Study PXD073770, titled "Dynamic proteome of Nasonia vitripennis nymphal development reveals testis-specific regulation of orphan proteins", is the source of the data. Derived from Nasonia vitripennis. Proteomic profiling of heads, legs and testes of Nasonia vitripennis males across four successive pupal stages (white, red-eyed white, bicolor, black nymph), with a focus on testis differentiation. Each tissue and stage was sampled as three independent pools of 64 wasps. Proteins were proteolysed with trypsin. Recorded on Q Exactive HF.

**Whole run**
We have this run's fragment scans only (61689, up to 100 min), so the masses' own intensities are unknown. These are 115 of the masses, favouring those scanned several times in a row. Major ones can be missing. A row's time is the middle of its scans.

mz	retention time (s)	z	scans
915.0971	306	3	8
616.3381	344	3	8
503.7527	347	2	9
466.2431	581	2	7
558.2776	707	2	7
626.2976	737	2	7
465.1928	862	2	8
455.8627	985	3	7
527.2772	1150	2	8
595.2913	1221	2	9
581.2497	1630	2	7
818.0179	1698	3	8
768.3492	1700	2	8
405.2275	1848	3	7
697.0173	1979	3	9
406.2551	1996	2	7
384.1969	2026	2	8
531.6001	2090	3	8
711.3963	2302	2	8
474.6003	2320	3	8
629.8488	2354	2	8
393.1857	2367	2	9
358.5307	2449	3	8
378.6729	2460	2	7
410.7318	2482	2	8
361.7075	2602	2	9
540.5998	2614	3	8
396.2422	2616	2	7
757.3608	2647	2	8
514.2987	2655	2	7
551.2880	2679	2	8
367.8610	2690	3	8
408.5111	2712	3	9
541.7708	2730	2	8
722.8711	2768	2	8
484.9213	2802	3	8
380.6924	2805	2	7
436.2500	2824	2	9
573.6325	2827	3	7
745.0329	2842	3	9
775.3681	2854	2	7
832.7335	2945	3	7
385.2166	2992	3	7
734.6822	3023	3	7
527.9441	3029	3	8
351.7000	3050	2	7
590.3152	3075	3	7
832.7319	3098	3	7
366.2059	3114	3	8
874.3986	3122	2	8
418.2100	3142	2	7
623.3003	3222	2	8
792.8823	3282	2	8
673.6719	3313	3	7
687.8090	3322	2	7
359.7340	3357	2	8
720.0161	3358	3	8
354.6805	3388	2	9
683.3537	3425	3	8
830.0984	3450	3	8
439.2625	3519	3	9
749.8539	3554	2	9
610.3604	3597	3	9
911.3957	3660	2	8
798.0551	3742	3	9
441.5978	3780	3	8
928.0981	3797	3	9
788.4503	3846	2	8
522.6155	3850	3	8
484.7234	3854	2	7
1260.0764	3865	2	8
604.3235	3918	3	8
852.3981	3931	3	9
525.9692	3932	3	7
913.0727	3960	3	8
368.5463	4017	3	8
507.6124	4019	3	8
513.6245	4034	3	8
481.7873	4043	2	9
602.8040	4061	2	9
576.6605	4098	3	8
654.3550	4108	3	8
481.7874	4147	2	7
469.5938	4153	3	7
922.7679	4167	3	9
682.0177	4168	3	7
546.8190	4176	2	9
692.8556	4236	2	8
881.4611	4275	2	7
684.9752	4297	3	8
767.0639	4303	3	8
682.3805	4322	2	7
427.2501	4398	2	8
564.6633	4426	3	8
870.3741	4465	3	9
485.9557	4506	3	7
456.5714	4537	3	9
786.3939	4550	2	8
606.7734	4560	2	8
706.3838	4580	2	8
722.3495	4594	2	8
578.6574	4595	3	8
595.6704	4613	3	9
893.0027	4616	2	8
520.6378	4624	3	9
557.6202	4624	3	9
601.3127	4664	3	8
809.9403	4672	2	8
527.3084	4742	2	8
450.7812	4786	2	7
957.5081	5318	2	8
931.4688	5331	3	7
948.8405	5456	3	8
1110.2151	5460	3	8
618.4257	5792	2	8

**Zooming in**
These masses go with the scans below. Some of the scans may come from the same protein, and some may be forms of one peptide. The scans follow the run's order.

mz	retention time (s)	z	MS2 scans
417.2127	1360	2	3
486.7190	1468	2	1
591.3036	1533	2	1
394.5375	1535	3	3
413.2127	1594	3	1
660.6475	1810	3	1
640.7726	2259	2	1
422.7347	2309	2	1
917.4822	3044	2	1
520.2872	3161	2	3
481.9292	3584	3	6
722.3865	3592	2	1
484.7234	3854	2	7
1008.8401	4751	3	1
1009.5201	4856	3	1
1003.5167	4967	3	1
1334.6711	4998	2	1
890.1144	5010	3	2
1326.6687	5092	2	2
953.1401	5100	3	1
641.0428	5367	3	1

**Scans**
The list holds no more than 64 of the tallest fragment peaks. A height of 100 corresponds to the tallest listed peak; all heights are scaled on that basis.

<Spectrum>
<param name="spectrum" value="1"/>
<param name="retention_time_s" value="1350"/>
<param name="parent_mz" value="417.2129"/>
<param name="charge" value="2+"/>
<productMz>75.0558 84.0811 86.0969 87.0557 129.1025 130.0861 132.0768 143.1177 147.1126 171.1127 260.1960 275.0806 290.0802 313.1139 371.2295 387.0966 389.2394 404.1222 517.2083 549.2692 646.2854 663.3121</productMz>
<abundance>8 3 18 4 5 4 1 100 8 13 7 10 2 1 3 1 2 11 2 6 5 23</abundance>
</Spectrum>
Possible sequences: {"GINC[+57.0215]ELK": "confident, 99%"}
Protein: Beta-ureidopropionase (100114526, A0A7M7G229)
Peak annotations: 147.1126 (y1); 260.1960 (y2); 389.2394 (y3); 549.2692 (y4); 663.3121 (y5); 171.1127 (b2); 129.1025 (y1-H2O); 130.0861 (y1-NH3); 371.2295 (y3-H2O); 646.2854 (y5-NH3); 143.1177 (a2); 275.0806 (int. NC[+57.0215]); 290.0802 (int. C[+57.0215]E); 404.1222 (int. NC[+57.0215]E); 517.2083 (int. INC[+57.0215]E); 84.0811 (Imm-K-NH3); 86.0969 (Imm-L/I); 87.0557 (Imm-N)

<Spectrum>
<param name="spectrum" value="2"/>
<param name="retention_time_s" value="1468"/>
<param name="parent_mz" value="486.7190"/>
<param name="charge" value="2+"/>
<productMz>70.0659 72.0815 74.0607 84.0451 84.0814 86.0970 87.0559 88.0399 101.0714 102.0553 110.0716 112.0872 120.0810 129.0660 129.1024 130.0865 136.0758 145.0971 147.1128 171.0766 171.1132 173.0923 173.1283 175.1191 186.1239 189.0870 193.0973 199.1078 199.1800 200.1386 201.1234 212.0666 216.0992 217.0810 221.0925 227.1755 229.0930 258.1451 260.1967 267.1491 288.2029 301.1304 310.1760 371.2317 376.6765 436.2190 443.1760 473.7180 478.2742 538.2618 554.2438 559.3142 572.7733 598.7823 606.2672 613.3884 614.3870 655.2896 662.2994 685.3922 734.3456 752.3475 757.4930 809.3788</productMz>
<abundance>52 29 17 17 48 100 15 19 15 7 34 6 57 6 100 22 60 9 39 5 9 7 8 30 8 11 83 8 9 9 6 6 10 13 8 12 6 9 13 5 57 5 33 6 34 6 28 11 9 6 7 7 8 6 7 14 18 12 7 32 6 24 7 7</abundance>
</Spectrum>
Possible sequences: {"GYPTEDYK": "confident, 99%"}
Protein: UBX domain-containing protein (100116516, A0A7M7G387)
Peak annotations: 147.1128 (y1); 310.1760 (y2); 554.2438 (y4); 655.2896 (y5); 752.3475 (y6); 376.6765 (y6^2); 221.0925 (b2); 129.1024 (y1-H2O); 130.0865 (y1-NH3); 734.3456 (y6-H2O); 193.0973 (a2); 443.1760 (int. PTED); 70.0659 (Imm-P); 74.0607 (Imm-T); 84.0451 (Imm-E-H2O); 84.0814 (Imm-K-NH3); 88.0399 (Imm-D); 102.0553 (Imm-E); 136.0758 (Imm-Y)

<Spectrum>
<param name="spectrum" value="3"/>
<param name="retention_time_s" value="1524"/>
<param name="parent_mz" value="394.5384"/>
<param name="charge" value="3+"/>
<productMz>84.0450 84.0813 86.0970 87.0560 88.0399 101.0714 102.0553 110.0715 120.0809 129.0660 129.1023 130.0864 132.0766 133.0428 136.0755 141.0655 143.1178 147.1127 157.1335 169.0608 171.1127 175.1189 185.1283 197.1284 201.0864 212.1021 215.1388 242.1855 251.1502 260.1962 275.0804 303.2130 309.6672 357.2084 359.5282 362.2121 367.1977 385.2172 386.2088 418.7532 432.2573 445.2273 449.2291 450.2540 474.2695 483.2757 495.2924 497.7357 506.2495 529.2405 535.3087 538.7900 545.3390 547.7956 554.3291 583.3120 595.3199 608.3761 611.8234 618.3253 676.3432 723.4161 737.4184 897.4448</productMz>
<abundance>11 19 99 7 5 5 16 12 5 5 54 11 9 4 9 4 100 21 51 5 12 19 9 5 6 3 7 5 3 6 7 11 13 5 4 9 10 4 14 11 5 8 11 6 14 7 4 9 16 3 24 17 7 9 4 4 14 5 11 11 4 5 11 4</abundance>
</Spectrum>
Relative to scan 1, the neutral mass is about 348.18 Da heavier. The peaks in common include that scan's b2 and y1. Moved by the same mass: that scan's y2 to 608.3761 (y5 here), y3 to 737.4184 (y6 here), y4 to 897.4448 (y7 here).
Possible sequences: {"GINC[+57.0215]ELKGYK": "confident, 99%"}
Protein: Beta-ureidopropionase (100114526, A0A7M7G229)
Peak annotations: 147.1127 (y1); 367.1977 (y3); 495.2924 (y4); 608.3761 (y5); 737.4184 (y6); 897.4448 (y7); 449.2291 (y7^2); 506.2495 (y8^2); 171.1127 (b2); 129.1023 (y1-H2O); 130.0864 (y1-NH3); 497.7357 (y8-NH3^2); 143.1178 (a2); 84.0450 (Imm-E-H2O); 84.0813 (Imm-K-NH3); 86.0970 (Imm-L/I); 87.0560 (Imm-N); 102.0553 (Imm-E); 133.0428 (Imm-C(cam)); 136.0755 (Imm-Y)

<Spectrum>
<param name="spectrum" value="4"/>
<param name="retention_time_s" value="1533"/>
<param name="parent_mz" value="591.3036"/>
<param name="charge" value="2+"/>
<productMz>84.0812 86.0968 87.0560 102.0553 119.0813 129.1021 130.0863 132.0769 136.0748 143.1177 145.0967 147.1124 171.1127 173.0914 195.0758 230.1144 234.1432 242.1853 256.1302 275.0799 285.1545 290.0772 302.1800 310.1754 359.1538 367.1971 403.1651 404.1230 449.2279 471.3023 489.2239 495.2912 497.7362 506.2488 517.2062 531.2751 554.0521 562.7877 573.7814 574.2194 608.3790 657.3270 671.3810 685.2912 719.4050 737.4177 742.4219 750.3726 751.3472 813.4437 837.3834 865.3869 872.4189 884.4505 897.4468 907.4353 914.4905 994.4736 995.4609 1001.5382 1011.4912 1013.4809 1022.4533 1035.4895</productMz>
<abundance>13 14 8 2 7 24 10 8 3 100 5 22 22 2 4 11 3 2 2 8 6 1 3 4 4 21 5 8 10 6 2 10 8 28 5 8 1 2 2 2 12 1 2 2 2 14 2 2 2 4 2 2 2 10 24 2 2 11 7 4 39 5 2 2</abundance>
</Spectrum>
Same neutral mass as scan 3, in a different charge state and at about the same time. Shared peaks include that scan's y1, y3, y4, y5, y6, y7, y7^2 and y8^2.
Possible sequences: {"GINC[+57.0215]ELKGYK": "confident, 99%"}
Protein: Beta-ureidopropionase (100114526, A0A7M7G229)
Peak annotations: 147.1124 (y1); 310.1754 (y2); 367.1971 (y3); 495.2912 (y4); 608.3790 (y5); 737.4177 (y6); 897.4468 (y7); 449.2279 (y7^2); 1011.4912 (y8); 506.2488 (y8^2); 562.7877 (y9^2); 171.1127 (b2); 285.1545 (b3); 872.4189 (b8); 1035.4895 (b9); 129.1021 (y1-H2O); 130.0863 (y1-NH3); 719.4050 (y6-H2O); 497.7362 (y8-NH3^2); 143.1177 (a2); 242.1853 (int. LK); 275.0799 (int. NC[+57.0215]); 290.0772 (int. C[+57.0215]E); 403.1651 (int. C[+57.0215]EL); 404.1230 (int. NC[+57.0215]E); 517.2062 (int. INC[+57.0215]E); 84.0812 (Imm-K-NH3); 86.0968 (Imm-L/I); 87.0560 (Imm-N); 102.0553 (Imm-E); 136.0748 (Imm-Y)
Likely interfering peptide: TQEIGTAASTAAAEPAKR (3+, m/z 591.64): 230.1144 (b2); 359.1538 (b3); 471.3023 (y4); 671.3810 (y6); 742.4219 (y7); 1001.5382 (y10)

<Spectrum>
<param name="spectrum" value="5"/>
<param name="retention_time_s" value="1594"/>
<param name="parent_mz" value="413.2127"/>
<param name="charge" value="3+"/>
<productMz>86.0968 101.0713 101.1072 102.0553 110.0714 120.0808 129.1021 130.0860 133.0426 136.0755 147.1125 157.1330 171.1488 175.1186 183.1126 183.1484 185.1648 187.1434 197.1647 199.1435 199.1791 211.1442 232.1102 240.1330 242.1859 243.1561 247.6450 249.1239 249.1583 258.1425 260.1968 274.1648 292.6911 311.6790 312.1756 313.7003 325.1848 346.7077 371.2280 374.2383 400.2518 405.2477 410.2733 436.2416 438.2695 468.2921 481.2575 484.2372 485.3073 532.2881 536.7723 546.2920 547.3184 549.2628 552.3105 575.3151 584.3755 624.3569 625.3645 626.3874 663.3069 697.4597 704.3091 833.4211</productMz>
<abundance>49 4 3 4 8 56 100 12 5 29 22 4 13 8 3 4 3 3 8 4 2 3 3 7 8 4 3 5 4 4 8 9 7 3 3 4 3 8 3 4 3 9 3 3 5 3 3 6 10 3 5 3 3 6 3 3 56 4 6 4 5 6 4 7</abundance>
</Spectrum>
Against scan 1, the neutral mass is about 404.21 Da heavier. Recurring here: that scan's y1, y2, y4 and y5. Moved by the same mass: scan 1's b2 to 575.3151 (b5 here).
Possible sequences: {"FEKGINC[+57.0215]ELK": "confident, 99%"}
Protein: Beta-ureidopropionase (100114526, A0A7M7G229)
Peak annotations: 147.1125 (y1); 260.1968 (y2); 549.2628 (y4); 663.3069 (y5); 833.4211 (y7); 481.2575 (y8^2); 575.3151 (b5); 129.1021 (y1-H2O); 130.0860 (y1-NH3); 242.1859 (y2-H2O); 371.2280 (y3-H2O); 536.7723 (y9-H2O^2); 249.1239 (a2); 547.3184 (a5); 86.0968 (Imm-L/I); 101.1072 (Imm-K); 102.0553 (Imm-E); 120.0808 (Imm-F); 133.0426 (Imm-C(cam))

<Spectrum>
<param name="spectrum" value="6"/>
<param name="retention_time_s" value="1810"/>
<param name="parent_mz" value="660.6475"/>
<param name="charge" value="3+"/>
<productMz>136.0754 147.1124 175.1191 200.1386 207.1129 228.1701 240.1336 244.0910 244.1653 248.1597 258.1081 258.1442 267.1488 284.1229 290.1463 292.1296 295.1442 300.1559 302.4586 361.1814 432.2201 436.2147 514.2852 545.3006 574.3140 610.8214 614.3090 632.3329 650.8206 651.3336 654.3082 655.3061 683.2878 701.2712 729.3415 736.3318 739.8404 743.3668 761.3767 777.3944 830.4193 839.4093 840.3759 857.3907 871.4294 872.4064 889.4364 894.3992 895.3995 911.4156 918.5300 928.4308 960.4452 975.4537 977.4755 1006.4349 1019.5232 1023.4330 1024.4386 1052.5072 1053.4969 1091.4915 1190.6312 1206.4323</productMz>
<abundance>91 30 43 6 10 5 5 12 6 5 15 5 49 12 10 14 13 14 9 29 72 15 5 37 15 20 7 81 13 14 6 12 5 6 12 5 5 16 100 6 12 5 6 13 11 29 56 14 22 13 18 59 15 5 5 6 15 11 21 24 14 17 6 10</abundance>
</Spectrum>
Possible sequences: {"VKEEQDQAYQESLAADR": "confident, 99%"}
Protein: UBX domain-containing protein (100116516, A0A7M7G387)
Peak annotations: 175.1191 (y1); 290.1463 (y2); 361.1814 (y3); 432.2201 (y4); 545.3006 (y5); 632.3329 (y6); 761.3767 (y7); 889.4364 (y8); 1052.5072 (y9); 228.1701 (b2); 614.3090 (b5); 729.3415 (b6); 857.3907 (b7); 928.4308 (b8); 1091.4915 (b9); 743.3668 (y7-H2O); 871.4294 (y8-H2O); 872.4064 (y8-NH3); 436.2147 (y8-H2O^2); 840.3759 (b7-NH3); 911.4156 (b8-NH3); 894.3992 (b16-H2O^2); 240.1336 (int. KE-H2O); 244.0910 (int. QD); 258.1081 (int. EQ); 258.1442 (int. KE); 292.1296 (int. YQ); 136.0754 (Imm-Y)

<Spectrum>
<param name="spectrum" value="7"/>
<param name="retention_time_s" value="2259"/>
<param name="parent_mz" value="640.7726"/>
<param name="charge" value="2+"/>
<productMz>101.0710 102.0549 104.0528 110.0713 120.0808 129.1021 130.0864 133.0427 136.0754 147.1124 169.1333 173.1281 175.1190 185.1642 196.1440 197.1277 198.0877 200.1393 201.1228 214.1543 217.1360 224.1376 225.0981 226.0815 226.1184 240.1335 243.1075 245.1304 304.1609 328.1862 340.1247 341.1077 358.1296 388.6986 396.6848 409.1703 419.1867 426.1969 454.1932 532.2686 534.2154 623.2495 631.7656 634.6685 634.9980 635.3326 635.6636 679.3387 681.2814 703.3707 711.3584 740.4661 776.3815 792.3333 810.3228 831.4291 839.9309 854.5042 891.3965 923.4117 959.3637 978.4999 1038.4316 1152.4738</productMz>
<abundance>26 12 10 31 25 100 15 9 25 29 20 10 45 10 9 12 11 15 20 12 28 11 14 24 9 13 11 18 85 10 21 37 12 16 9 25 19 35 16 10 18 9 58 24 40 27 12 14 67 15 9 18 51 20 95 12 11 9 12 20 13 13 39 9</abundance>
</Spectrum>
Possible sequences: {"QNDIEFDDER": "confident, 99%"}
Protein: UBX domain-containing protein (100116516, A0A7M7G387)
Peak annotations: 175.1190 (y1); 304.1609 (y2); 419.1867 (y3); 534.2154 (y4); 681.2814 (y5); 810.3228 (y6); 923.4117 (y7); 1038.4316 (y8); 1152.4738 (y9); 243.1075 (b2); 358.1296 (b3); 225.0981 (b2-H2O); 226.0815 (b2-NH3); 340.1247 (b3-H2O); 341.1077 (b3-NH3); 454.1932 (b4-NH3); 959.3637 (b8-H2O); 101.0710 (a1); 631.7656 (precursor-H2O^2); 102.0549 (Imm-E); 120.0808 (Imm-F)

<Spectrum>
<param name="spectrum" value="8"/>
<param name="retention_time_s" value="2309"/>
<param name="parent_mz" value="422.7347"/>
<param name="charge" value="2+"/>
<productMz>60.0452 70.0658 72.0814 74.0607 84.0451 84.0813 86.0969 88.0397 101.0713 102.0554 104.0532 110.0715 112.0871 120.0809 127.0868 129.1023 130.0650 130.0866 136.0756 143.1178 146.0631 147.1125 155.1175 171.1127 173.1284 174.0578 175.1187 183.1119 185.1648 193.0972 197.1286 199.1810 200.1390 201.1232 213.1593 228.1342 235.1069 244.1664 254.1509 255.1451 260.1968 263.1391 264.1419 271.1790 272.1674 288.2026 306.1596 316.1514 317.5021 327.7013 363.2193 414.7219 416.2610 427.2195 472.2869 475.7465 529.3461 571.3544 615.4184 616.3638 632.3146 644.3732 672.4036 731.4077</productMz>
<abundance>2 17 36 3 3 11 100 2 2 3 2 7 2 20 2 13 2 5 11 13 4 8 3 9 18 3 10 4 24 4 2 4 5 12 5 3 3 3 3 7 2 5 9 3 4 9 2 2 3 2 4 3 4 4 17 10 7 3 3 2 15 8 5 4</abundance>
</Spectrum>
Possible sequences: {"VISSWPR": "leaning, 75%", "other": "doubtful, 25%"}
Protein: UBX domain-containing protein (100116516, A0A7M7G387), if the peptide is right
Peak annotations: 175.1187 (y1); 272.1674 (y2); 632.3146 (y5); 213.1593 (b2); 255.1451 (y2-NH3); 264.1419 (y4-H2O^2); 185.1648 (a2); 60.0452 (Imm-S); 70.0658 (Imm-P); 72.0814 (Imm-V); 86.0969 (Imm-L/I); 112.0871 (Imm-R-NH3)
Likely interfering peptide: LSDLQLR (2+, m/z 422.75): 201.1232 (b2); 288.2026 (y2); 316.1514 (b3); 416.2610 (y3); 529.3461 (y4); 644.3732 (y5); 731.4077 (y6)

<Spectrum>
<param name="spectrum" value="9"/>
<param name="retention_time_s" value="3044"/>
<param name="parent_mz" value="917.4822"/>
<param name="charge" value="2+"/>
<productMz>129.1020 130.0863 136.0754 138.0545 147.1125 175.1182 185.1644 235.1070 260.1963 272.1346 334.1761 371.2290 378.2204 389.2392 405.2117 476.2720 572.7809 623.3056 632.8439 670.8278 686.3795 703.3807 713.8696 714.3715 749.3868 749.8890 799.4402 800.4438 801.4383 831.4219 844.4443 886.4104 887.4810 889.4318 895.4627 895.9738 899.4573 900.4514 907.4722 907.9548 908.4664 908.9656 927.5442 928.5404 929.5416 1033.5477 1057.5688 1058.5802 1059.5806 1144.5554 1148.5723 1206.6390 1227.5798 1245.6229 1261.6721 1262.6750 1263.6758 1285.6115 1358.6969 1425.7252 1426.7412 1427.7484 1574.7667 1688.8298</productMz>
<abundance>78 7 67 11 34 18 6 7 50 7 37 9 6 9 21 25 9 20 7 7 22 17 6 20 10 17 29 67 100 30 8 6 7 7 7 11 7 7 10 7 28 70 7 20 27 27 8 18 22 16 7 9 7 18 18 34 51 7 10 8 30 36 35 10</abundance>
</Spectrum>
Possible sequences: {"RDLTTVDTNQTLSELK": "confident, 99%"}
Protein: UBX domain-containing protein (100116516, A0A7M7G387)
Peak annotations: 147.1125 (y1); 260.1963 (y2); 389.2392 (y3); 476.2720 (y4); 1033.5477 (y9); 1148.5723 (y10); 272.1346 (b2); 686.3795 (b6); 1144.5554 (b10); 572.7809 (b10^2); 623.3056 (b11^2); 1358.6969 (b12); 1574.7667 (b14); 129.1020 (y1-H2O); 130.0863 (y1-NH3); 371.2290 (y3-H2O); 800.4438 (y7-H2O); 801.4383 (y7-NH3); 1227.5798 (b11-H2O); 908.4664 (precursor-H2O^2); 908.9656 (precursor-NH3^2)

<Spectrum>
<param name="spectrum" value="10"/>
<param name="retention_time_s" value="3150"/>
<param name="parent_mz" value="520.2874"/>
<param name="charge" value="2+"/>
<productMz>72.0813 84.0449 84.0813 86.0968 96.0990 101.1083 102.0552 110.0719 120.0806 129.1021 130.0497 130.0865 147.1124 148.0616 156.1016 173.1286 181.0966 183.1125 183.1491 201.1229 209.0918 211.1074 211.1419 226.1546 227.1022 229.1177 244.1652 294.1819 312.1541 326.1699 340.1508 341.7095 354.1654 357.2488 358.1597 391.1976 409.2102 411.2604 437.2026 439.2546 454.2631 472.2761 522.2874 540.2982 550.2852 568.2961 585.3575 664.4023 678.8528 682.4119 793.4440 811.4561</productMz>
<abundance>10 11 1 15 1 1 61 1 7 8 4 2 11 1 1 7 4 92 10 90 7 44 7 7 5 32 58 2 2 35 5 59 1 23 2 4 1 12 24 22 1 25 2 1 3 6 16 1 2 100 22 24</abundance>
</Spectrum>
Possible sequences: {"EVEPLDLPK": "confident, 99%"}
Protein: Beta-ureidopropionase (100114526, A0A7M7G229)
Peak annotations: 147.1124 (y1); 244.1652 (y2); 357.2488 (y3); 472.2761 (y4); 585.3575 (y5); 682.4119 (y6); 341.7095 (y6^2); 811.4561 (y7); 229.1177 (b2); 358.1597 (b3); 568.2961 (b5); 129.1021 (y1-H2O); 130.0865 (y1-NH3); 226.1546 (y2-H2O); 454.2631 (y4-H2O); 664.4023 (y6-H2O); 793.4440 (y7-H2O); 211.1074 (b2-H2O); 340.1508 (b3-H2O); 437.2026 (b4-H2O); 550.2852 (b5-H2O); 102.0552 (a1); 201.1229 (a2); 540.2982 (a5); 183.1491 (int. PL-CO); 209.0918 (int. EP-H2O); 211.1419 (int. PL); 227.1022 (int. EP); 326.1699 (int. VEP); 439.2546 (int. VEPL); 72.0813 (Imm-V); 84.0449 (Imm-E-H2O); 84.0813 (Imm-K-NH3); 86.0968 (Imm-L/I); 101.1083 (Imm-K)

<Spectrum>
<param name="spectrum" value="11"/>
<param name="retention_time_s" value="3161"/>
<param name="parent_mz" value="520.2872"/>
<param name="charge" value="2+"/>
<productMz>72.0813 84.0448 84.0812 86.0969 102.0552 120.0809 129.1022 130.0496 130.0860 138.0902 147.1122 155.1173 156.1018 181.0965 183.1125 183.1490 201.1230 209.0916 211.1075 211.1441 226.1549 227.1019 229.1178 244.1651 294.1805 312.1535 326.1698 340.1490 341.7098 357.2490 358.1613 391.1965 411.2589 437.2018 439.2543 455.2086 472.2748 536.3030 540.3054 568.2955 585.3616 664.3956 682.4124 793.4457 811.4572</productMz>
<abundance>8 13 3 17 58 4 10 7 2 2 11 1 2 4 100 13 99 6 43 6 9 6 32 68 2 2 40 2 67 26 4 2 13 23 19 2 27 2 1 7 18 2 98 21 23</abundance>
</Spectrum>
The same precursor as scan 10 and at about the same time. Shared peaks include that scan's y1, y2, y3, y4, y5, y6, y6^2 and y7.
Possible sequences: {"EVEPLDLPK": "confident, 99%"}
Protein: Beta-ureidopropionase (100114526, A0A7M7G229)
Peak annotations: 147.1122 (y1); 244.1651 (y2); 357.2490 (y3); 472.2748 (y4); 585.3616 (y5); 682.4124 (y6); 341.7098 (y6^2); 811.4572 (y7); 229.1178 (b2); 358.1613 (b3); 455.2086 (b4); 568.2955 (b5); 129.1022 (y1-H2O); 130.0860 (y1-NH3); 226.1549 (y2-H2O); 664.3956 (y6-H2O); 793.4457 (y7-H2O); 211.1075 (b2-H2O); 340.1490 (b3-H2O); 437.2018 (b4-H2O); 102.0552 (a1); 201.1230 (a2); 540.3054 (a5); 183.1490 (int. PL-CO); 209.0916 (int. EP-H2O); 211.1441 (int. PL); 227.1019 (int. EP); 326.1698 (int. VEP); 439.2543 (int. VEPL); 536.3030 (int. PLDLP); 72.0813 (Imm-V); 84.0448 (Imm-E-H2O); 84.0812 (Imm-K-NH3); 86.0969 (Imm-L/I)

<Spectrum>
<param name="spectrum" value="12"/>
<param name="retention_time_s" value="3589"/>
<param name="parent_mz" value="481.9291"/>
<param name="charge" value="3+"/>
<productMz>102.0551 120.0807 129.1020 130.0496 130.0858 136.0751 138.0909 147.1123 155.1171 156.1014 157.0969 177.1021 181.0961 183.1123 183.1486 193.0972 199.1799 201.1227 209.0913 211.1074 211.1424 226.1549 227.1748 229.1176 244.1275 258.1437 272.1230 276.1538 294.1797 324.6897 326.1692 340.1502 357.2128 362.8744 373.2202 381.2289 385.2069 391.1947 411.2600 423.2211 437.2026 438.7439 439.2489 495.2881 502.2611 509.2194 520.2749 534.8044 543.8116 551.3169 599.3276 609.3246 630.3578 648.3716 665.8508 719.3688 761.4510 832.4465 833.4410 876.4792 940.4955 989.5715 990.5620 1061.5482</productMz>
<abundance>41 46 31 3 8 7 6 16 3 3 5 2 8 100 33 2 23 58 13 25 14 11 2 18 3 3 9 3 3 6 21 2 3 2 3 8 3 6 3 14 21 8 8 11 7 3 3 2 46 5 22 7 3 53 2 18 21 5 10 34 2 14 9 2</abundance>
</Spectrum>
Compared with scan 10, this peptide measures about 404.21 Da heavier. Shared peaks include scan 10's b2 and y1. Shifted by that mass, divided by the ion's charge: that scan's y2 to 648.3716 (y5 here), y3 to 761.4510 (y6 here), y4 to 876.4792 (y7 here), y5 to 989.5715 (y8 here), y6^2 to 543.8116 (y9^2 here).
Possible sequences: {"EVEPLDLPKFEK": "confident, 99%"}
Protein: Beta-ureidopropionase (100114526, A0A7M7G229)
Peak annotations: 147.1123 (y1); 276.1538 (y2); 423.2211 (y3); 551.3169 (y4); 648.3716 (y5); 324.6897 (y5^2); 761.4510 (y6); 381.2289 (y6^2); 876.4792 (y7); 438.7439 (y7^2); 989.5715 (y8); 495.2881 (y8^2); 543.8116 (y9^2); 362.8744 (y9^3); 229.1176 (b2); 129.1020 (y1-H2O); 130.0858 (y1-NH3); 258.1437 (y2-H2O); 630.3578 (y5-H2O); 534.8044 (y9-H2O^2); 599.3276 (y10-H2O^2); 211.1074 (b2-H2O); 340.1502 (b3-H2O); 437.2026 (b4-H2O); 102.0551 (a1); 201.1227 (a2); 183.1486 (int. PL-CO); 211.1424 (int. PL); 226.1549 (int. PK); 326.1692 (int. VEP); 373.2202 (int. PKF); 502.2611 (int. PKFE); 120.0807 (Imm-F); 439.2489 (y7^2 13C)

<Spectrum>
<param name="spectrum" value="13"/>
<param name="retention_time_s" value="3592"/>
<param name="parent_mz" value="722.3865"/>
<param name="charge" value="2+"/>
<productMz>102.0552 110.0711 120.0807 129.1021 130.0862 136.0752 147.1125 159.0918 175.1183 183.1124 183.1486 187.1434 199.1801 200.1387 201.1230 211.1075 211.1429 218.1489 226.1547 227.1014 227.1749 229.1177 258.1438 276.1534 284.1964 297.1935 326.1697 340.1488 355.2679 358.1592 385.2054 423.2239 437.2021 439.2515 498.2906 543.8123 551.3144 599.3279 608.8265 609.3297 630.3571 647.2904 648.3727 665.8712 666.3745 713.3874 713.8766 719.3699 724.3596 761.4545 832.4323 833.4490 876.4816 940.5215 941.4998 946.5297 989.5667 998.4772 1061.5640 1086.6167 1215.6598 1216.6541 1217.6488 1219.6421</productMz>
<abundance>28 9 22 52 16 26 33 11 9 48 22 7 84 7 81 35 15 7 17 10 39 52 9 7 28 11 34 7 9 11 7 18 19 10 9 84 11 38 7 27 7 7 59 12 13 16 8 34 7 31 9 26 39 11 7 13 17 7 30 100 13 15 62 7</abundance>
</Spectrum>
Same neutral mass as scan 12, in a different charge state and at about the same time. The peaks in common include scan 12's y2, y3, y4, y5, y6, y7, y8 and y9^2.
Possible sequences: {"EVEPLDLPKFEK": "fairly confident, 90%"}
Protein: Beta-ureidopropionase (100114526, A0A7M7G229)
Peak annotations: 147.1125 (y1); 276.1534 (y2); 423.2239 (y3); 551.3144 (y4); 648.3727 (y5); 761.4545 (y6); 876.4816 (y7); 989.5667 (y8); 1086.6167 (y9); 543.8123 (y9^2); 1215.6598 (y10); 229.1177 (b2); 358.1592 (b3); 129.1021 (y1-H2O); 130.0862 (y1-NH3); 258.1438 (y2-H2O); 630.3571 (y5-H2O); 599.3279 (y10-H2O^2); 211.1075 (b2-H2O); 340.1488 (b3-H2O); 437.2021 (b4-H2O); 102.0552 (a1); 201.1230 (a2); 713.3874 (precursor-H2O^2); 713.8766 (precursor-NH3^2); 183.1486 (int. PL-CO); 211.1429 (int. PL); 226.1547 (int. PK); 227.1014 (int. EP); 326.1697 (int. VEP); 439.2515 (int. VEPL); 120.0807 (Imm-F); 1216.6541 (y10 13C)

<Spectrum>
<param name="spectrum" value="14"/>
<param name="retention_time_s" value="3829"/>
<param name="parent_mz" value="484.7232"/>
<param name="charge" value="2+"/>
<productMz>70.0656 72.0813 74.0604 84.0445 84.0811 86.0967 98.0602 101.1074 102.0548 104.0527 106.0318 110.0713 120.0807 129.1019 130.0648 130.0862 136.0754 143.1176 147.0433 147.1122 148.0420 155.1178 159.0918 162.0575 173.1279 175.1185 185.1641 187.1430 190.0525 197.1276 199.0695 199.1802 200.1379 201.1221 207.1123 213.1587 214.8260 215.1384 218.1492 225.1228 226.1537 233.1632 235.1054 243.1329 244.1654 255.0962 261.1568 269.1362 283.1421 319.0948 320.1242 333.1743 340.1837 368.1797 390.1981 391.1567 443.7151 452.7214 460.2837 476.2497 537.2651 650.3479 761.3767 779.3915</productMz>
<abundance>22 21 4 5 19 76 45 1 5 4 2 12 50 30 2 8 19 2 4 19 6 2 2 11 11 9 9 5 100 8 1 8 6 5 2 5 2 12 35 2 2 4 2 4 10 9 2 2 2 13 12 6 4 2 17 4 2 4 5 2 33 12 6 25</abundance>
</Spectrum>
Possible sequences: {"[+42.0106]-M[+15.9949]EIFGDAK": "confident, 99%"}
Protein: Beta-ureidopropionase (100114526, A0A7M7G229)
Peak annotations: 147.1122 (y1); 218.1492 (y2); 333.1743 (y3); 390.1981 (y4); 537.2651 (y5); 269.1362 (y5^2); 650.3479 (y6); 779.3915 (y7); 190.0525 (b1); 319.0948 (b2); 129.1019 (y1-H2O); 130.0862 (y1-NH3); 200.1379 (y2-H2O); 201.1221 (y2-NH3); 761.3767 (y7-H2O); 255.0962 (b2-CH4SO); 368.1797 (b3-CH4SO); 162.0575 (a1); 452.7214 (precursor-CH4SO^2); 215.1384 (int. EI-CO); 225.1228 (int. EI-H2O); 233.1632 (int. IF-CO); 243.1329 (int. EI); 261.1568 (int. IF); 320.1242 (int. FGD); 391.1567 (int. FGDA); 84.0445 (Imm-E-H2O); 84.0811 (Imm-K-NH3); 86.0967 (Imm-L/I); 101.1074 (Imm-K); 102.0548 (Imm-E); 104.0527 (Imm-M); 120.0807 (Imm-F)

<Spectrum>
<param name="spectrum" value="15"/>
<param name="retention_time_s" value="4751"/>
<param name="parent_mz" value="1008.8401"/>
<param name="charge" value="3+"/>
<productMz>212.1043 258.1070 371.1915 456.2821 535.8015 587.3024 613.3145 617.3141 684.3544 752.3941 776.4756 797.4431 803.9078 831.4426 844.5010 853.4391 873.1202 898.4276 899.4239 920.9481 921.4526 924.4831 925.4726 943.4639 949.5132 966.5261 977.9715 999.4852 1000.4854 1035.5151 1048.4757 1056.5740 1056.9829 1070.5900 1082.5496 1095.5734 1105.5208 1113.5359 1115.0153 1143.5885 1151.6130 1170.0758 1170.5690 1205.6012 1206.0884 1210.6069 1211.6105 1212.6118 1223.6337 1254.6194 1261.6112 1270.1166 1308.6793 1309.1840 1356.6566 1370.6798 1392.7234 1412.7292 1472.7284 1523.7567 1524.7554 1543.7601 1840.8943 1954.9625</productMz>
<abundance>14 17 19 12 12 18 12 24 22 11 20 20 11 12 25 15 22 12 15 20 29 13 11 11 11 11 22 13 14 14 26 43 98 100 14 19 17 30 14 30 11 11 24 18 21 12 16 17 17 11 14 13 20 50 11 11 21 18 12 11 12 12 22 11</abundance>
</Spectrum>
Possible sequences: {"TTGLEHLTLEQM[+15.9949]LEDNLPEPMLKEVK": "fairly confident, 90%"}
Protein: Beta-ureidopropionase (100114526, A0A7M7G229)
Peak annotations: 844.5010 (y7); 1070.5900 (y9); 535.8015 (y9^2); 1412.7292 (y12); 752.3941 (b7); 853.4391 (b8); 966.5261 (b9); 1095.5734 (b10); 1223.6337 (b11); 1370.6798 (b12); 1954.9625 (b17); 977.9715 (b17^2); 1261.6112 (b22^2); 1523.7567 (y13-H2O); 1524.7554 (y13-NH3); 1205.6012 (b11-H2O); 371.1915 (int. LEQ)

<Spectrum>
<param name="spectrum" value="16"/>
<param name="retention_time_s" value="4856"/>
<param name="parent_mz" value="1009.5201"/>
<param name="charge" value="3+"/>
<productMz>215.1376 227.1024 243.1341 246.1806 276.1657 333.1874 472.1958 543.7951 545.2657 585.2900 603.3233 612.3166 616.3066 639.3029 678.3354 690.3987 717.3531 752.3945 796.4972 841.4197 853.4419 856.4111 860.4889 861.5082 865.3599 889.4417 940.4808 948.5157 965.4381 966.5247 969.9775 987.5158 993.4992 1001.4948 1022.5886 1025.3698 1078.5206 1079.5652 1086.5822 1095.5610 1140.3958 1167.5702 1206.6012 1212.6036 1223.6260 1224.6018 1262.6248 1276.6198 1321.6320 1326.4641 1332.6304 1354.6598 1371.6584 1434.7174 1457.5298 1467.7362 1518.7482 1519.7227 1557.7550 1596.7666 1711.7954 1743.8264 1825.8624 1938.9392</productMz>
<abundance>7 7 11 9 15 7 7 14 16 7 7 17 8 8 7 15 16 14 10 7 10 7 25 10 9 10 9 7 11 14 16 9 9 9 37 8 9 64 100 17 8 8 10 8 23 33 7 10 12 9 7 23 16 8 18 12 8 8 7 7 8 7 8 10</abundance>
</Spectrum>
Possible sequences: {"TTGLEHLTLEQMLEDNLPEPM[+15.9949]LKEVK as its M+2 isotope": "confident, 98%"}
Protein: Beta-ureidopropionase (100114526, A0A7M7G229)
Peak annotations: 246.1806 (y2); 860.4889 (y7); 1086.5822 (y9); 543.7951 (y9^2); 1557.7550 (y13); 639.3029 (b6); 752.3945 (b7); 853.4419 (b8); 966.5247 (b9); 1095.5610 (b10); 1223.6260 (b11); 612.3166 (b11^2); 1354.6598 (b12); 1467.7362 (b13); 1596.7666 (b14); 1711.7954 (b15); 856.4111 (b15^2); 1825.8624 (b16); 1938.9392 (b17); 969.9775 (b17^2); 1022.5886 (y9-CH4SO); 948.5157 (b9-H2O); 1206.6012 (b11-NH3); 987.5158 (precursor-CH4SO^3); 215.1376 (int. LT); 227.1024 (int. PE); 243.1341 (int. LE)

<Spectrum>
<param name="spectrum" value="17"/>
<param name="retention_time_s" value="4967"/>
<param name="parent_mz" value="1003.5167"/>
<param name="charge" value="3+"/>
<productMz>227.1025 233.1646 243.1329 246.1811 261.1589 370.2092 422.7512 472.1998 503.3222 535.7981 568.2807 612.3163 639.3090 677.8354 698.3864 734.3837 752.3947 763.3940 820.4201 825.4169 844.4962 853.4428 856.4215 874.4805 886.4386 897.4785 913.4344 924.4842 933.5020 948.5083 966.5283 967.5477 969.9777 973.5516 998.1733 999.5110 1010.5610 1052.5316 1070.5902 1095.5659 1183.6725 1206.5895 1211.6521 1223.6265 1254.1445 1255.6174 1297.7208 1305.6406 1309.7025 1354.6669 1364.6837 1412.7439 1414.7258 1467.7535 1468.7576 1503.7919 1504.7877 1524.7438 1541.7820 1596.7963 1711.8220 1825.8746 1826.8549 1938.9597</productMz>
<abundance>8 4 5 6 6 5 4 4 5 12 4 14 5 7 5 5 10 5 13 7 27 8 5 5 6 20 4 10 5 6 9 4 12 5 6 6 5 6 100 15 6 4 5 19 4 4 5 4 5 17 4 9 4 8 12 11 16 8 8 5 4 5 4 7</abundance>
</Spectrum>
Against scan 15, this peptide measures about 15.97 Da lighter. Recurring here: that scan's b8, b9, b10, b11, y7, y9, y9^2 and y12. Moved by the same mass, divided by the ion's charge: that scan's b17 to 1938.9597, b17^2 to 969.9777.
Possible sequences: {"TTGLEHLTLEQMLEDNLPEPMLKEVK": "confident, 99%"}
Protein: Beta-ureidopropionase (100114526, A0A7M7G229)
Peak annotations: 246.1811 (y2); 503.3222 (y4); 844.4962 (y7); 422.7512 (y7^2); 1070.5902 (y9); 535.7981 (y9^2); 1183.6725 (y10); 1297.7208 (y11); 1412.7439 (y12); 1541.7820 (y13); 1254.1445 (y21^2); 639.3090 (b6); 752.3947 (b7); 853.4428 (b8); 966.5283 (b9); 1095.5659 (b10); 1223.6265 (b11); 612.3163 (b11^2); 1354.6669 (b12); 677.8354 (b12^2); 1467.7535 (b13); 734.3837 (b13^2); 1596.7963 (b14); 1711.8220 (b15); 856.4215 (b15^2); 1825.8746 (b16); 913.4344 (b16^2); 1938.9597 (b17); 969.9777 (b17^2); 948.5083 (b9-H2O); 1206.5895 (b11-NH3); 227.1025 (int. PE); 243.1329 (int. LE); 568.2807 (int. PEPML); 698.3864 (int. PMLKEV); 1468.7576 (b13 13C)

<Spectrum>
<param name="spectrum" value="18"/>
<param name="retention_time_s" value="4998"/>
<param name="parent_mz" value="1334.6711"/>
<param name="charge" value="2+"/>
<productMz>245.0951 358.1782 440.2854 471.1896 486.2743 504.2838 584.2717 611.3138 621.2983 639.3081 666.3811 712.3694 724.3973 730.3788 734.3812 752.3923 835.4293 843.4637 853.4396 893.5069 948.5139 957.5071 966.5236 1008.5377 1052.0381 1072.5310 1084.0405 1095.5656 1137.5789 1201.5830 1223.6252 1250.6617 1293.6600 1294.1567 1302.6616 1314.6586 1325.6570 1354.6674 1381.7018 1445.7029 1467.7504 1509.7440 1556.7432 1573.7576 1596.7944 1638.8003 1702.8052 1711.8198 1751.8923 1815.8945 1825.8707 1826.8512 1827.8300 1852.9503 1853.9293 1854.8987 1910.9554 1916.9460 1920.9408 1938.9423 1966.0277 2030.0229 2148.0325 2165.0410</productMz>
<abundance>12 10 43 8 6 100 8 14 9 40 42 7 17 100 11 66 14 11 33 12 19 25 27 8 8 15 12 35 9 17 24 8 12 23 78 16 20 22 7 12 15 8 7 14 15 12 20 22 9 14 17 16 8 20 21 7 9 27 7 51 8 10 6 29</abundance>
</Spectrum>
Relative to scan 15, the neutral mass is about 356.17 Da lighter. Recurring here: scan 15's b7, b8, b9, b10 and b11.
Possible sequences: {"TTGLEHLTLEQMLEDNLPEPM[+15.9949]LK": "confident, 99%"}
Protein: Beta-ureidopropionase (100114526, A0A7M7G229)
Peak annotations: 504.2838 (y4); 730.3788 (y6); 843.4637 (y7); 957.5071 (y8); 1072.5310 (y9); 1201.5830 (y10); 1314.6586 (y11); 1445.7029 (y12); 1573.7576 (y13); 1702.8052 (y14); 1815.8945 (y15); 1916.9460 (y16); 2030.0229 (y17); 1084.0405 (y18^2); 639.3081 (b6); 752.3923 (b7); 853.4396 (b8); 966.5236 (b9); 1095.5656 (b10); 1223.6252 (b11); 1354.6674 (b12); 1467.7504 (b13); 734.3812 (b13^2); 1596.7944 (b14); 1711.8198 (b15); 1825.8707 (b16); 1938.9423 (b17); 2165.0410 (b19); 440.2854 (y4-CH4SO); 486.2743 (y4-H2O); 666.3811 (y6-CH4SO); 712.3694 (y6-H2O); 893.5069 (y8-CH4SO); 1008.5377 (y9-CH4SO); 1137.5789 (y10-CH4SO); 1250.6617 (y11-CH4SO); 1381.7018 (y12-CH4SO); 1556.7432 (y13-NH3); 1638.8003 (y14-CH4SO); 1751.8923 (y15-CH4SO); 1966.0277 (y17-CH4SO); 1052.0381 (y18-CH4SO^2); 621.2983 (b6-H2O); 835.4293 (b8-H2O); 948.5139 (b9-H2O); 1920.9408 (b17-H2O); 2148.0325 (b19-NH3); 611.3138 (a6); 724.3973 (a7); 1910.9554 (a17); 1302.6616 (precursor-CH4SO^2); 1325.6570 (precursor-H2O^2); 245.0951 (int. PM[+15.9949]); 358.1782 (int. PM[+15.9949]L); 471.1896 (int. PEPM[+15.9949]); 584.2717 (int. PEPM[+15.9949]L)

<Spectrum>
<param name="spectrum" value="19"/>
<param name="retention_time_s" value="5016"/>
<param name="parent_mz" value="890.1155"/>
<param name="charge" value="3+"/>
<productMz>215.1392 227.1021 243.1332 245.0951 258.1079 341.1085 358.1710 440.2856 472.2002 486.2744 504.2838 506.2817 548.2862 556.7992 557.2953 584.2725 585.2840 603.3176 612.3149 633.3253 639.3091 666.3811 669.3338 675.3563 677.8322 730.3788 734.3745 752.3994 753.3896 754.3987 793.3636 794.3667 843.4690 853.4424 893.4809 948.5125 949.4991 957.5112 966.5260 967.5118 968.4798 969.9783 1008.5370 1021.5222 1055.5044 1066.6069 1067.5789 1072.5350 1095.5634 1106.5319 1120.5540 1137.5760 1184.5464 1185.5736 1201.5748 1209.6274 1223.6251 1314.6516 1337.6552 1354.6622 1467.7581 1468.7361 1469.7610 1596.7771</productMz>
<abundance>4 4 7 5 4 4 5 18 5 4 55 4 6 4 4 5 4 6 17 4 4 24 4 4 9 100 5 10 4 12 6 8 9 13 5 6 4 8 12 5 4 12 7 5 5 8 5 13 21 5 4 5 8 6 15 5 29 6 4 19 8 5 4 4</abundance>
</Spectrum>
Same neutral mass as scan 18, in a different charge state and at about the same time. Recurring here: that scan's b14, y4, y6, y7, y8, y9, y10 and y11.
Possible sequences: {"TTGLEHLTLEQMLEDNLPEPM[+15.9949]LK": "confident, 99%"}
Protein: Beta-ureidopropionase (100114526, A0A7M7G229)
Peak annotations: 504.2838 (y4); 633.3253 (y5); 730.3788 (y6); 843.4690 (y7); 957.5112 (y8); 1072.5350 (y9); 1201.5748 (y10); 1314.6516 (y11); 639.3091 (b6); 752.3994 (b7); 853.4424 (b8); 966.5260 (b9); 1095.5634 (b10); 548.2862 (b10^2); 1223.6251 (b11); 612.3149 (b11^2); 1354.6622 (b12); 677.8322 (b12^2); 1467.7581 (b13); 734.3745 (b13^2); 1596.7771 (b14); 969.9783 (b17^2); 440.2856 (y4-CH4SO); 486.2744 (y4-H2O); 666.3811 (y6-CH4SO); 1008.5370 (y9-CH4SO); 1055.5044 (y9-NH3); 1137.5760 (y10-CH4SO); 1184.5464 (y10-NH3); 948.5125 (b9-H2O); 603.3176 (b11-H2O^2); 1337.6552 (b12-NH3); 669.3338 (b12-NH3^2); 215.1392 (int. LT); 227.1021 (int. PE); 243.1332 (int. LE); 245.0951 (int. PM[+15.9949]); 258.1079 (int. EQ); 472.2002 (int. LEDN); 584.2725 (int. PEPM[+15.9949]L)

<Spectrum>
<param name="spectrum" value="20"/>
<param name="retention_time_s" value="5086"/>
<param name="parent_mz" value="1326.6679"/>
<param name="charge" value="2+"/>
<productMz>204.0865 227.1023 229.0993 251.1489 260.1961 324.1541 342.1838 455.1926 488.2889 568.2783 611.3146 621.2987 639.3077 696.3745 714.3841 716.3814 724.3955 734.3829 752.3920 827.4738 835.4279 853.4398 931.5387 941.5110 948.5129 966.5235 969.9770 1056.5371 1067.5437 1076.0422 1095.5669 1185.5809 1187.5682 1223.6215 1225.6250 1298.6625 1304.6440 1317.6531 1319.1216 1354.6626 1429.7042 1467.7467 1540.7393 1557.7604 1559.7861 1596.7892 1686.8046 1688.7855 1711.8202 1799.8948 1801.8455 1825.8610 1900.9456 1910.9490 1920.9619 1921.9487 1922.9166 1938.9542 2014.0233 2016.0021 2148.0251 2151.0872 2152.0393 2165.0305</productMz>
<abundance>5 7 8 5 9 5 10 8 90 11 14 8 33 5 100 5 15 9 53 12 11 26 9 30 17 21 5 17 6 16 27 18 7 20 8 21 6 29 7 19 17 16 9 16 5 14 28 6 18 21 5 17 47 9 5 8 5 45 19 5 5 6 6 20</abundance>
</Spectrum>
Relative to scan 19, this peptide measures about 16.00 Da lighter. Shared peaks include that scan's b9, b10, b11, b12, b13, b13^2, b14 and b17^2. Shifted by that mass: scan 19's y4 to 488.2889, y6 to 714.3841, y7 to 827.4738, y8 to 941.5110, y9 to 1056.5371.
Possible sequences: {"TTGLEHLTLEQMLEDNLPEPMLK": "confident, 99%"}
Protein: Beta-ureidopropionase (100114526, A0A7M7G229)
Peak annotations: 260.1961 (y2); 488.2889 (y4); 714.3841 (y6); 827.4738 (y7); 941.5110 (y8); 1056.5371 (y9); 1185.5809 (y10); 1298.6625 (y11); 1429.7042 (y12); 1557.7604 (y13); 1686.8046 (y14); 1799.8948 (y15); 1900.9456 (y16); 2014.0233 (y17); 2151.0872 (y18); 1076.0422 (y18^2); 1225.6250 (y21^2); 639.3077 (b6); 752.3920 (b7); 853.4398 (b8); 966.5235 (b9); 1095.5669 (b10); 1223.6215 (b11); 1354.6626 (b12); 1467.7467 (b13); 734.3829 (b13^2); 1596.7892 (b14); 1711.8202 (b15); 1825.8610 (b16); 1938.9542 (b17); 969.9770 (b17^2); 2165.0305 (b19); 696.3745 (y6-H2O); 1540.7393 (y13-NH3); 621.2987 (b6-H2O); 835.4279 (b8-H2O); 948.5129 (b9-H2O); 2148.0251 (b19-NH3); 611.3146 (a6); 724.3955 (a7); 1910.9490 (a17); 1317.6531 (precursor-H2O^2); 227.1023 (int. PE); 229.0993 (int. PM); 251.1489 (int. HL); 324.1541 (int. PEP); 342.1838 (int. PML); 455.1926 (int. PEPM); 568.2783 (int. PEPML)

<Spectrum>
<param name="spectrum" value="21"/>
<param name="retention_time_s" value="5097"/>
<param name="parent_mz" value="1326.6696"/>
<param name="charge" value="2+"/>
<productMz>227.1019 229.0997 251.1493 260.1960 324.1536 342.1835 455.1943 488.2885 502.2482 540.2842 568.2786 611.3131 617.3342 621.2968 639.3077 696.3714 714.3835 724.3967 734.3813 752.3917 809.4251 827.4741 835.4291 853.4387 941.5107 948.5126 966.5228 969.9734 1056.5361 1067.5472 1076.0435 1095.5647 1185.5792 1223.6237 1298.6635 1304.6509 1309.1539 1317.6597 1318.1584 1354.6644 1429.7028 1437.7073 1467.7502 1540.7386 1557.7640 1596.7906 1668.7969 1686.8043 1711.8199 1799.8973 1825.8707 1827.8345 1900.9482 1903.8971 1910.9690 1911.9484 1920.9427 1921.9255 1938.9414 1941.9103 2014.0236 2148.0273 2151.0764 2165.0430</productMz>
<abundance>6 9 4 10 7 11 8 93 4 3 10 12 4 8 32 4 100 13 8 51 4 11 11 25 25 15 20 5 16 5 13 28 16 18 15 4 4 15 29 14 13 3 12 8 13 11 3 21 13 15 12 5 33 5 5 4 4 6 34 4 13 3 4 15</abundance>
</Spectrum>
The same precursor as scan 20 and at about the same time. Shared peaks include scan 20's y12, y13, y14, y15, y16, y17, y18 and y18^2.
Possible sequences: {"TTGLEHLTLEQMLEDNLPEPMLK": "confident, 99%"}
Protein: Beta-ureidopropionase (100114526, A0A7M7G229)
Peak annotations: 260.1960 (y2); 488.2885 (y4); 617.3342 (y5); 714.3835 (y6); 827.4741 (y7); 941.5107 (y8); 1056.5361 (y9); 1185.5792 (y10); 1298.6635 (y11); 1429.7028 (y12); 1557.7640 (y13); 1686.8043 (y14); 1799.8973 (y15); 1900.9482 (y16); 2014.0236 (y17); 2151.0764 (y18); 1076.0435 (y18^2); 502.2482 (b5); 639.3077 (b6); 752.3917 (b7); 853.4387 (b8); 966.5228 (b9); 1095.5647 (b10); 1223.6237 (b11); 1354.6644 (b12); 1467.7502 (b13); 734.3813 (b13^2); 1596.7906 (b14); 1711.8199 (b15); 1825.8707 (b16); 1938.9414 (b17); 969.9734 (b17^2); 2165.0430 (b19); 696.3714 (y6-H2O); 1540.7386 (y13-NH3); 1668.7969 (y14-H2O); 621.2968 (b6-H2O); 835.4291 (b8-H2O); 948.5126 (b9-H2O); 1920.9427 (b17-H2O); 1921.9255 (b17-NH3); 2148.0273 (b19-NH3); 611.3131 (a6); 724.3967 (a7); 1317.6597 (precursor-H2O^2); 1318.1584 (precursor-NH3^2); 227.1019 (int. PE); 229.0997 (int. PM); 251.1493 (int. HL); 324.1536 (int. PEP); 342.1835 (int. PML); 455.1943 (int. PEPM); 568.2786 (int. PEPML)

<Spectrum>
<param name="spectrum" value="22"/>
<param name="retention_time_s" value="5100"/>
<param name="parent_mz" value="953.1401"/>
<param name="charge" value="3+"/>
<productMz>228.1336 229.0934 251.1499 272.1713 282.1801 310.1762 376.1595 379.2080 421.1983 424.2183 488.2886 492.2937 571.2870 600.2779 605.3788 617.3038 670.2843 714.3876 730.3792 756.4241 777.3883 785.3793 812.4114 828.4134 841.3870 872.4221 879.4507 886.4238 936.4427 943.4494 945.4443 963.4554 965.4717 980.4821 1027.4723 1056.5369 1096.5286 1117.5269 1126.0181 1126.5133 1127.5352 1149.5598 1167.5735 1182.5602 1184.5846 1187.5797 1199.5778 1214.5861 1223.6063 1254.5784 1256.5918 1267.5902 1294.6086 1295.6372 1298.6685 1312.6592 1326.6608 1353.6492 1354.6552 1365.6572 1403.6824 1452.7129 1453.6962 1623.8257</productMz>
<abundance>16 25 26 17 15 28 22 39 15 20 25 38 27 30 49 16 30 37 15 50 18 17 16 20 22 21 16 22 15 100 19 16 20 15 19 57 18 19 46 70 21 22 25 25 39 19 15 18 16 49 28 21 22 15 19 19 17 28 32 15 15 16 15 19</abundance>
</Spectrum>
Possible sequences: {"IQHLIPDNVEDEVVGTMHFIEEYK as its M+2 isotope": "fairly confident, 90%"}
Protein: UBX domain-containing protein (100116516, A0A7M7G387)
Peak annotations: 310.1762 (y2); 828.4134 (y6); 965.4717 (y7); 1096.5286 (y8); 1254.5784 (y10); 1353.6492 (y11); 1452.7129 (y12); 1126.0181 (y19^2); 1182.5602 (y20^2); 379.2080 (b3); 492.2937 (b4); 605.3788 (b5); 1403.6824 (b12); 1126.5133 (y19^2 13C); 1354.6552 (y11 13C)

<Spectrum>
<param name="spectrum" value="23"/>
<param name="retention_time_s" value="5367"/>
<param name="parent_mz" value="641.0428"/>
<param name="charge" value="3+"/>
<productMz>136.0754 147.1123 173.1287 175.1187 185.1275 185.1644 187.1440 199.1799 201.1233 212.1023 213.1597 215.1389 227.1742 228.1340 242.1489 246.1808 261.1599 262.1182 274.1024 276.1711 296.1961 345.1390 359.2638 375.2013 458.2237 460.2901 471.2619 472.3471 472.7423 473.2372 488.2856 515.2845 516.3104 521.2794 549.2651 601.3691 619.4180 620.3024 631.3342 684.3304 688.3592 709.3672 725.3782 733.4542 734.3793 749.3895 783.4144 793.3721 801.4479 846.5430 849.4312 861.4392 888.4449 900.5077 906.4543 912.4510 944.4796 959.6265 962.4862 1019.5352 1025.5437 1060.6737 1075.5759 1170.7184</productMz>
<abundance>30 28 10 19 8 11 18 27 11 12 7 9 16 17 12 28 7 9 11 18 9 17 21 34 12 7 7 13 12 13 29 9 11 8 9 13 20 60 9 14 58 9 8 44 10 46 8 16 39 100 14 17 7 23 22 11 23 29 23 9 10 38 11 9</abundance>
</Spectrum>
Possible sequences: {"FKSDAALQTILNFLIVK": "confident, 99%"}
Protein: UBX domain-containing protein (100116516, A0A7M7G387)
Peak annotations: 147.1123 (y1); 246.1808 (y2); 359.2638 (y3); 472.3471 (y4); 619.4180 (y5); 733.4542 (y6); 846.5430 (y7); 959.6265 (y8); 1060.6737 (y9); 276.1711 (b2); 549.2651 (b5); 620.3024 (b6); 861.4392 (b8); 962.4862 (b9); 1075.5759 (b10); 1170.7184 (y10-H2O); 944.4796 (b9-H2O); 472.7423 (b9-H2O^2); 473.2372 (b9-NH3^2); 185.1275 (int. AL); 185.1644 (int. IV-CO); 187.1440 (int. TI-CO); 199.1799 (int. IL-CO); 213.1597 (int. IV); 215.1389 (int. TI); 227.1742 (int. IL); 228.1340 (int. LN); 242.1489 (int. LQ); 261.1599 (int. FL); 262.1182 (int. NF); 274.1024 (int. SDA); 345.1390 (int. SDAA); 375.2013 (int. LNF); 488.2856 (int. ILNF)

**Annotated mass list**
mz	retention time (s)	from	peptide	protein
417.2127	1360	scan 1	GINC[+57.0215]ELK	Beta-ureidopropionase (A0A7M7G229)
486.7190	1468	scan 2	GYPTEDYK	UBX domain-containing protein (A0A7M7G387)
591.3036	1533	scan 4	GINC[+57.0215]ELKGYK	Beta-ureidopropionase (A0A7M7G229)
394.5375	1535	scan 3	GINC[+57.0215]ELKGYK	Beta-ureidopropionase (A0A7M7G229)
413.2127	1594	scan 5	FEKGINC[+57.0215]ELK	Beta-ureidopropionase (A0A7M7G229)
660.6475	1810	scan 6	VKEEQDQAYQESLAADR	UBX domain-containing protein (A0A7M7G387)
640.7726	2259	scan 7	QNDIEFDDER	UBX domain-containing protein (A0A7M7G387)
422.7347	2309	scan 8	VISSWPR (uncertain)	UBX domain-containing protein (A0A7M7G387), if the peptide is right
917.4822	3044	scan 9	RDLTTVDTNQTLSELK	UBX domain-containing protein (A0A7M7G387)
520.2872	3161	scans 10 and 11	EVEPLDLPK	Beta-ureidopropionase (A0A7M7G229)
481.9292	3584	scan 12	EVEPLDLPKFEK	Beta-ureidopropionase (A0A7M7G229)
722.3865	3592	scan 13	EVEPLDLPKFEK	Beta-ureidopropionase (A0A7M7G229)
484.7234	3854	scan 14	[+42.0106]-M[+15.9949]EIFGDAK	Beta-ureidopropionase (A0A7M7G229)
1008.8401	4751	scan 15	TTGLEHLTLEQM[+15.9949]LEDNLPEPMLKEVK	Beta-ureidopropionase (A0A7M7G229)
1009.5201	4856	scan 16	TTGLEHLTLEQMLEDNLPEPM[+15.9949]LKEVK as its M+2 isotope	Beta-ureidopropionase (A0A7M7G229)
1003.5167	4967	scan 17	TTGLEHLTLEQMLEDNLPEPMLKEVK	Beta-ureidopropionase (A0A7M7G229)
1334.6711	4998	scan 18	TTGLEHLTLEQMLEDNLPEPM[+15.9949]LK	Beta-ureidopropionase (A0A7M7G229)
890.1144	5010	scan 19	TTGLEHLTLEQMLEDNLPEPM[+15.9949]LK	Beta-ureidopropionase (A0A7M7G229)
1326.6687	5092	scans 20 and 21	TTGLEHLTLEQMLEDNLPEPMLK	Beta-ureidopropionase (A0A7M7G229)
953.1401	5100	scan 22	IQHLIPDNVEDEVVGTMHFIEEYK as its M+2 isotope	UBX domain-containing protein (A0A7M7G387)
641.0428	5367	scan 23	FKSDAALQTILNFLIVK	UBX domain-containing protein (A0A7M7G387)

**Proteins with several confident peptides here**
- Scans 1, 3, 4, 5, 10, 11, 12, 13, 14, 15, 16, 17, 18, 19, 20 and 21: 8 peptides of Beta-ureidopropionase (100114526, A0A7M7G229). These scans cover residues 1-34 and 41-62 of its 388 residues.
- Scans 2, 6, 7, 9, 22 and 23: 6 peptides of UBX domain-containing protein (100116516, A0A7M7G387). These scans cover residues 337-360, 510-519, 525-541, 611-635 and 643-658 of its 670 residues. Scan 8 may belong here too.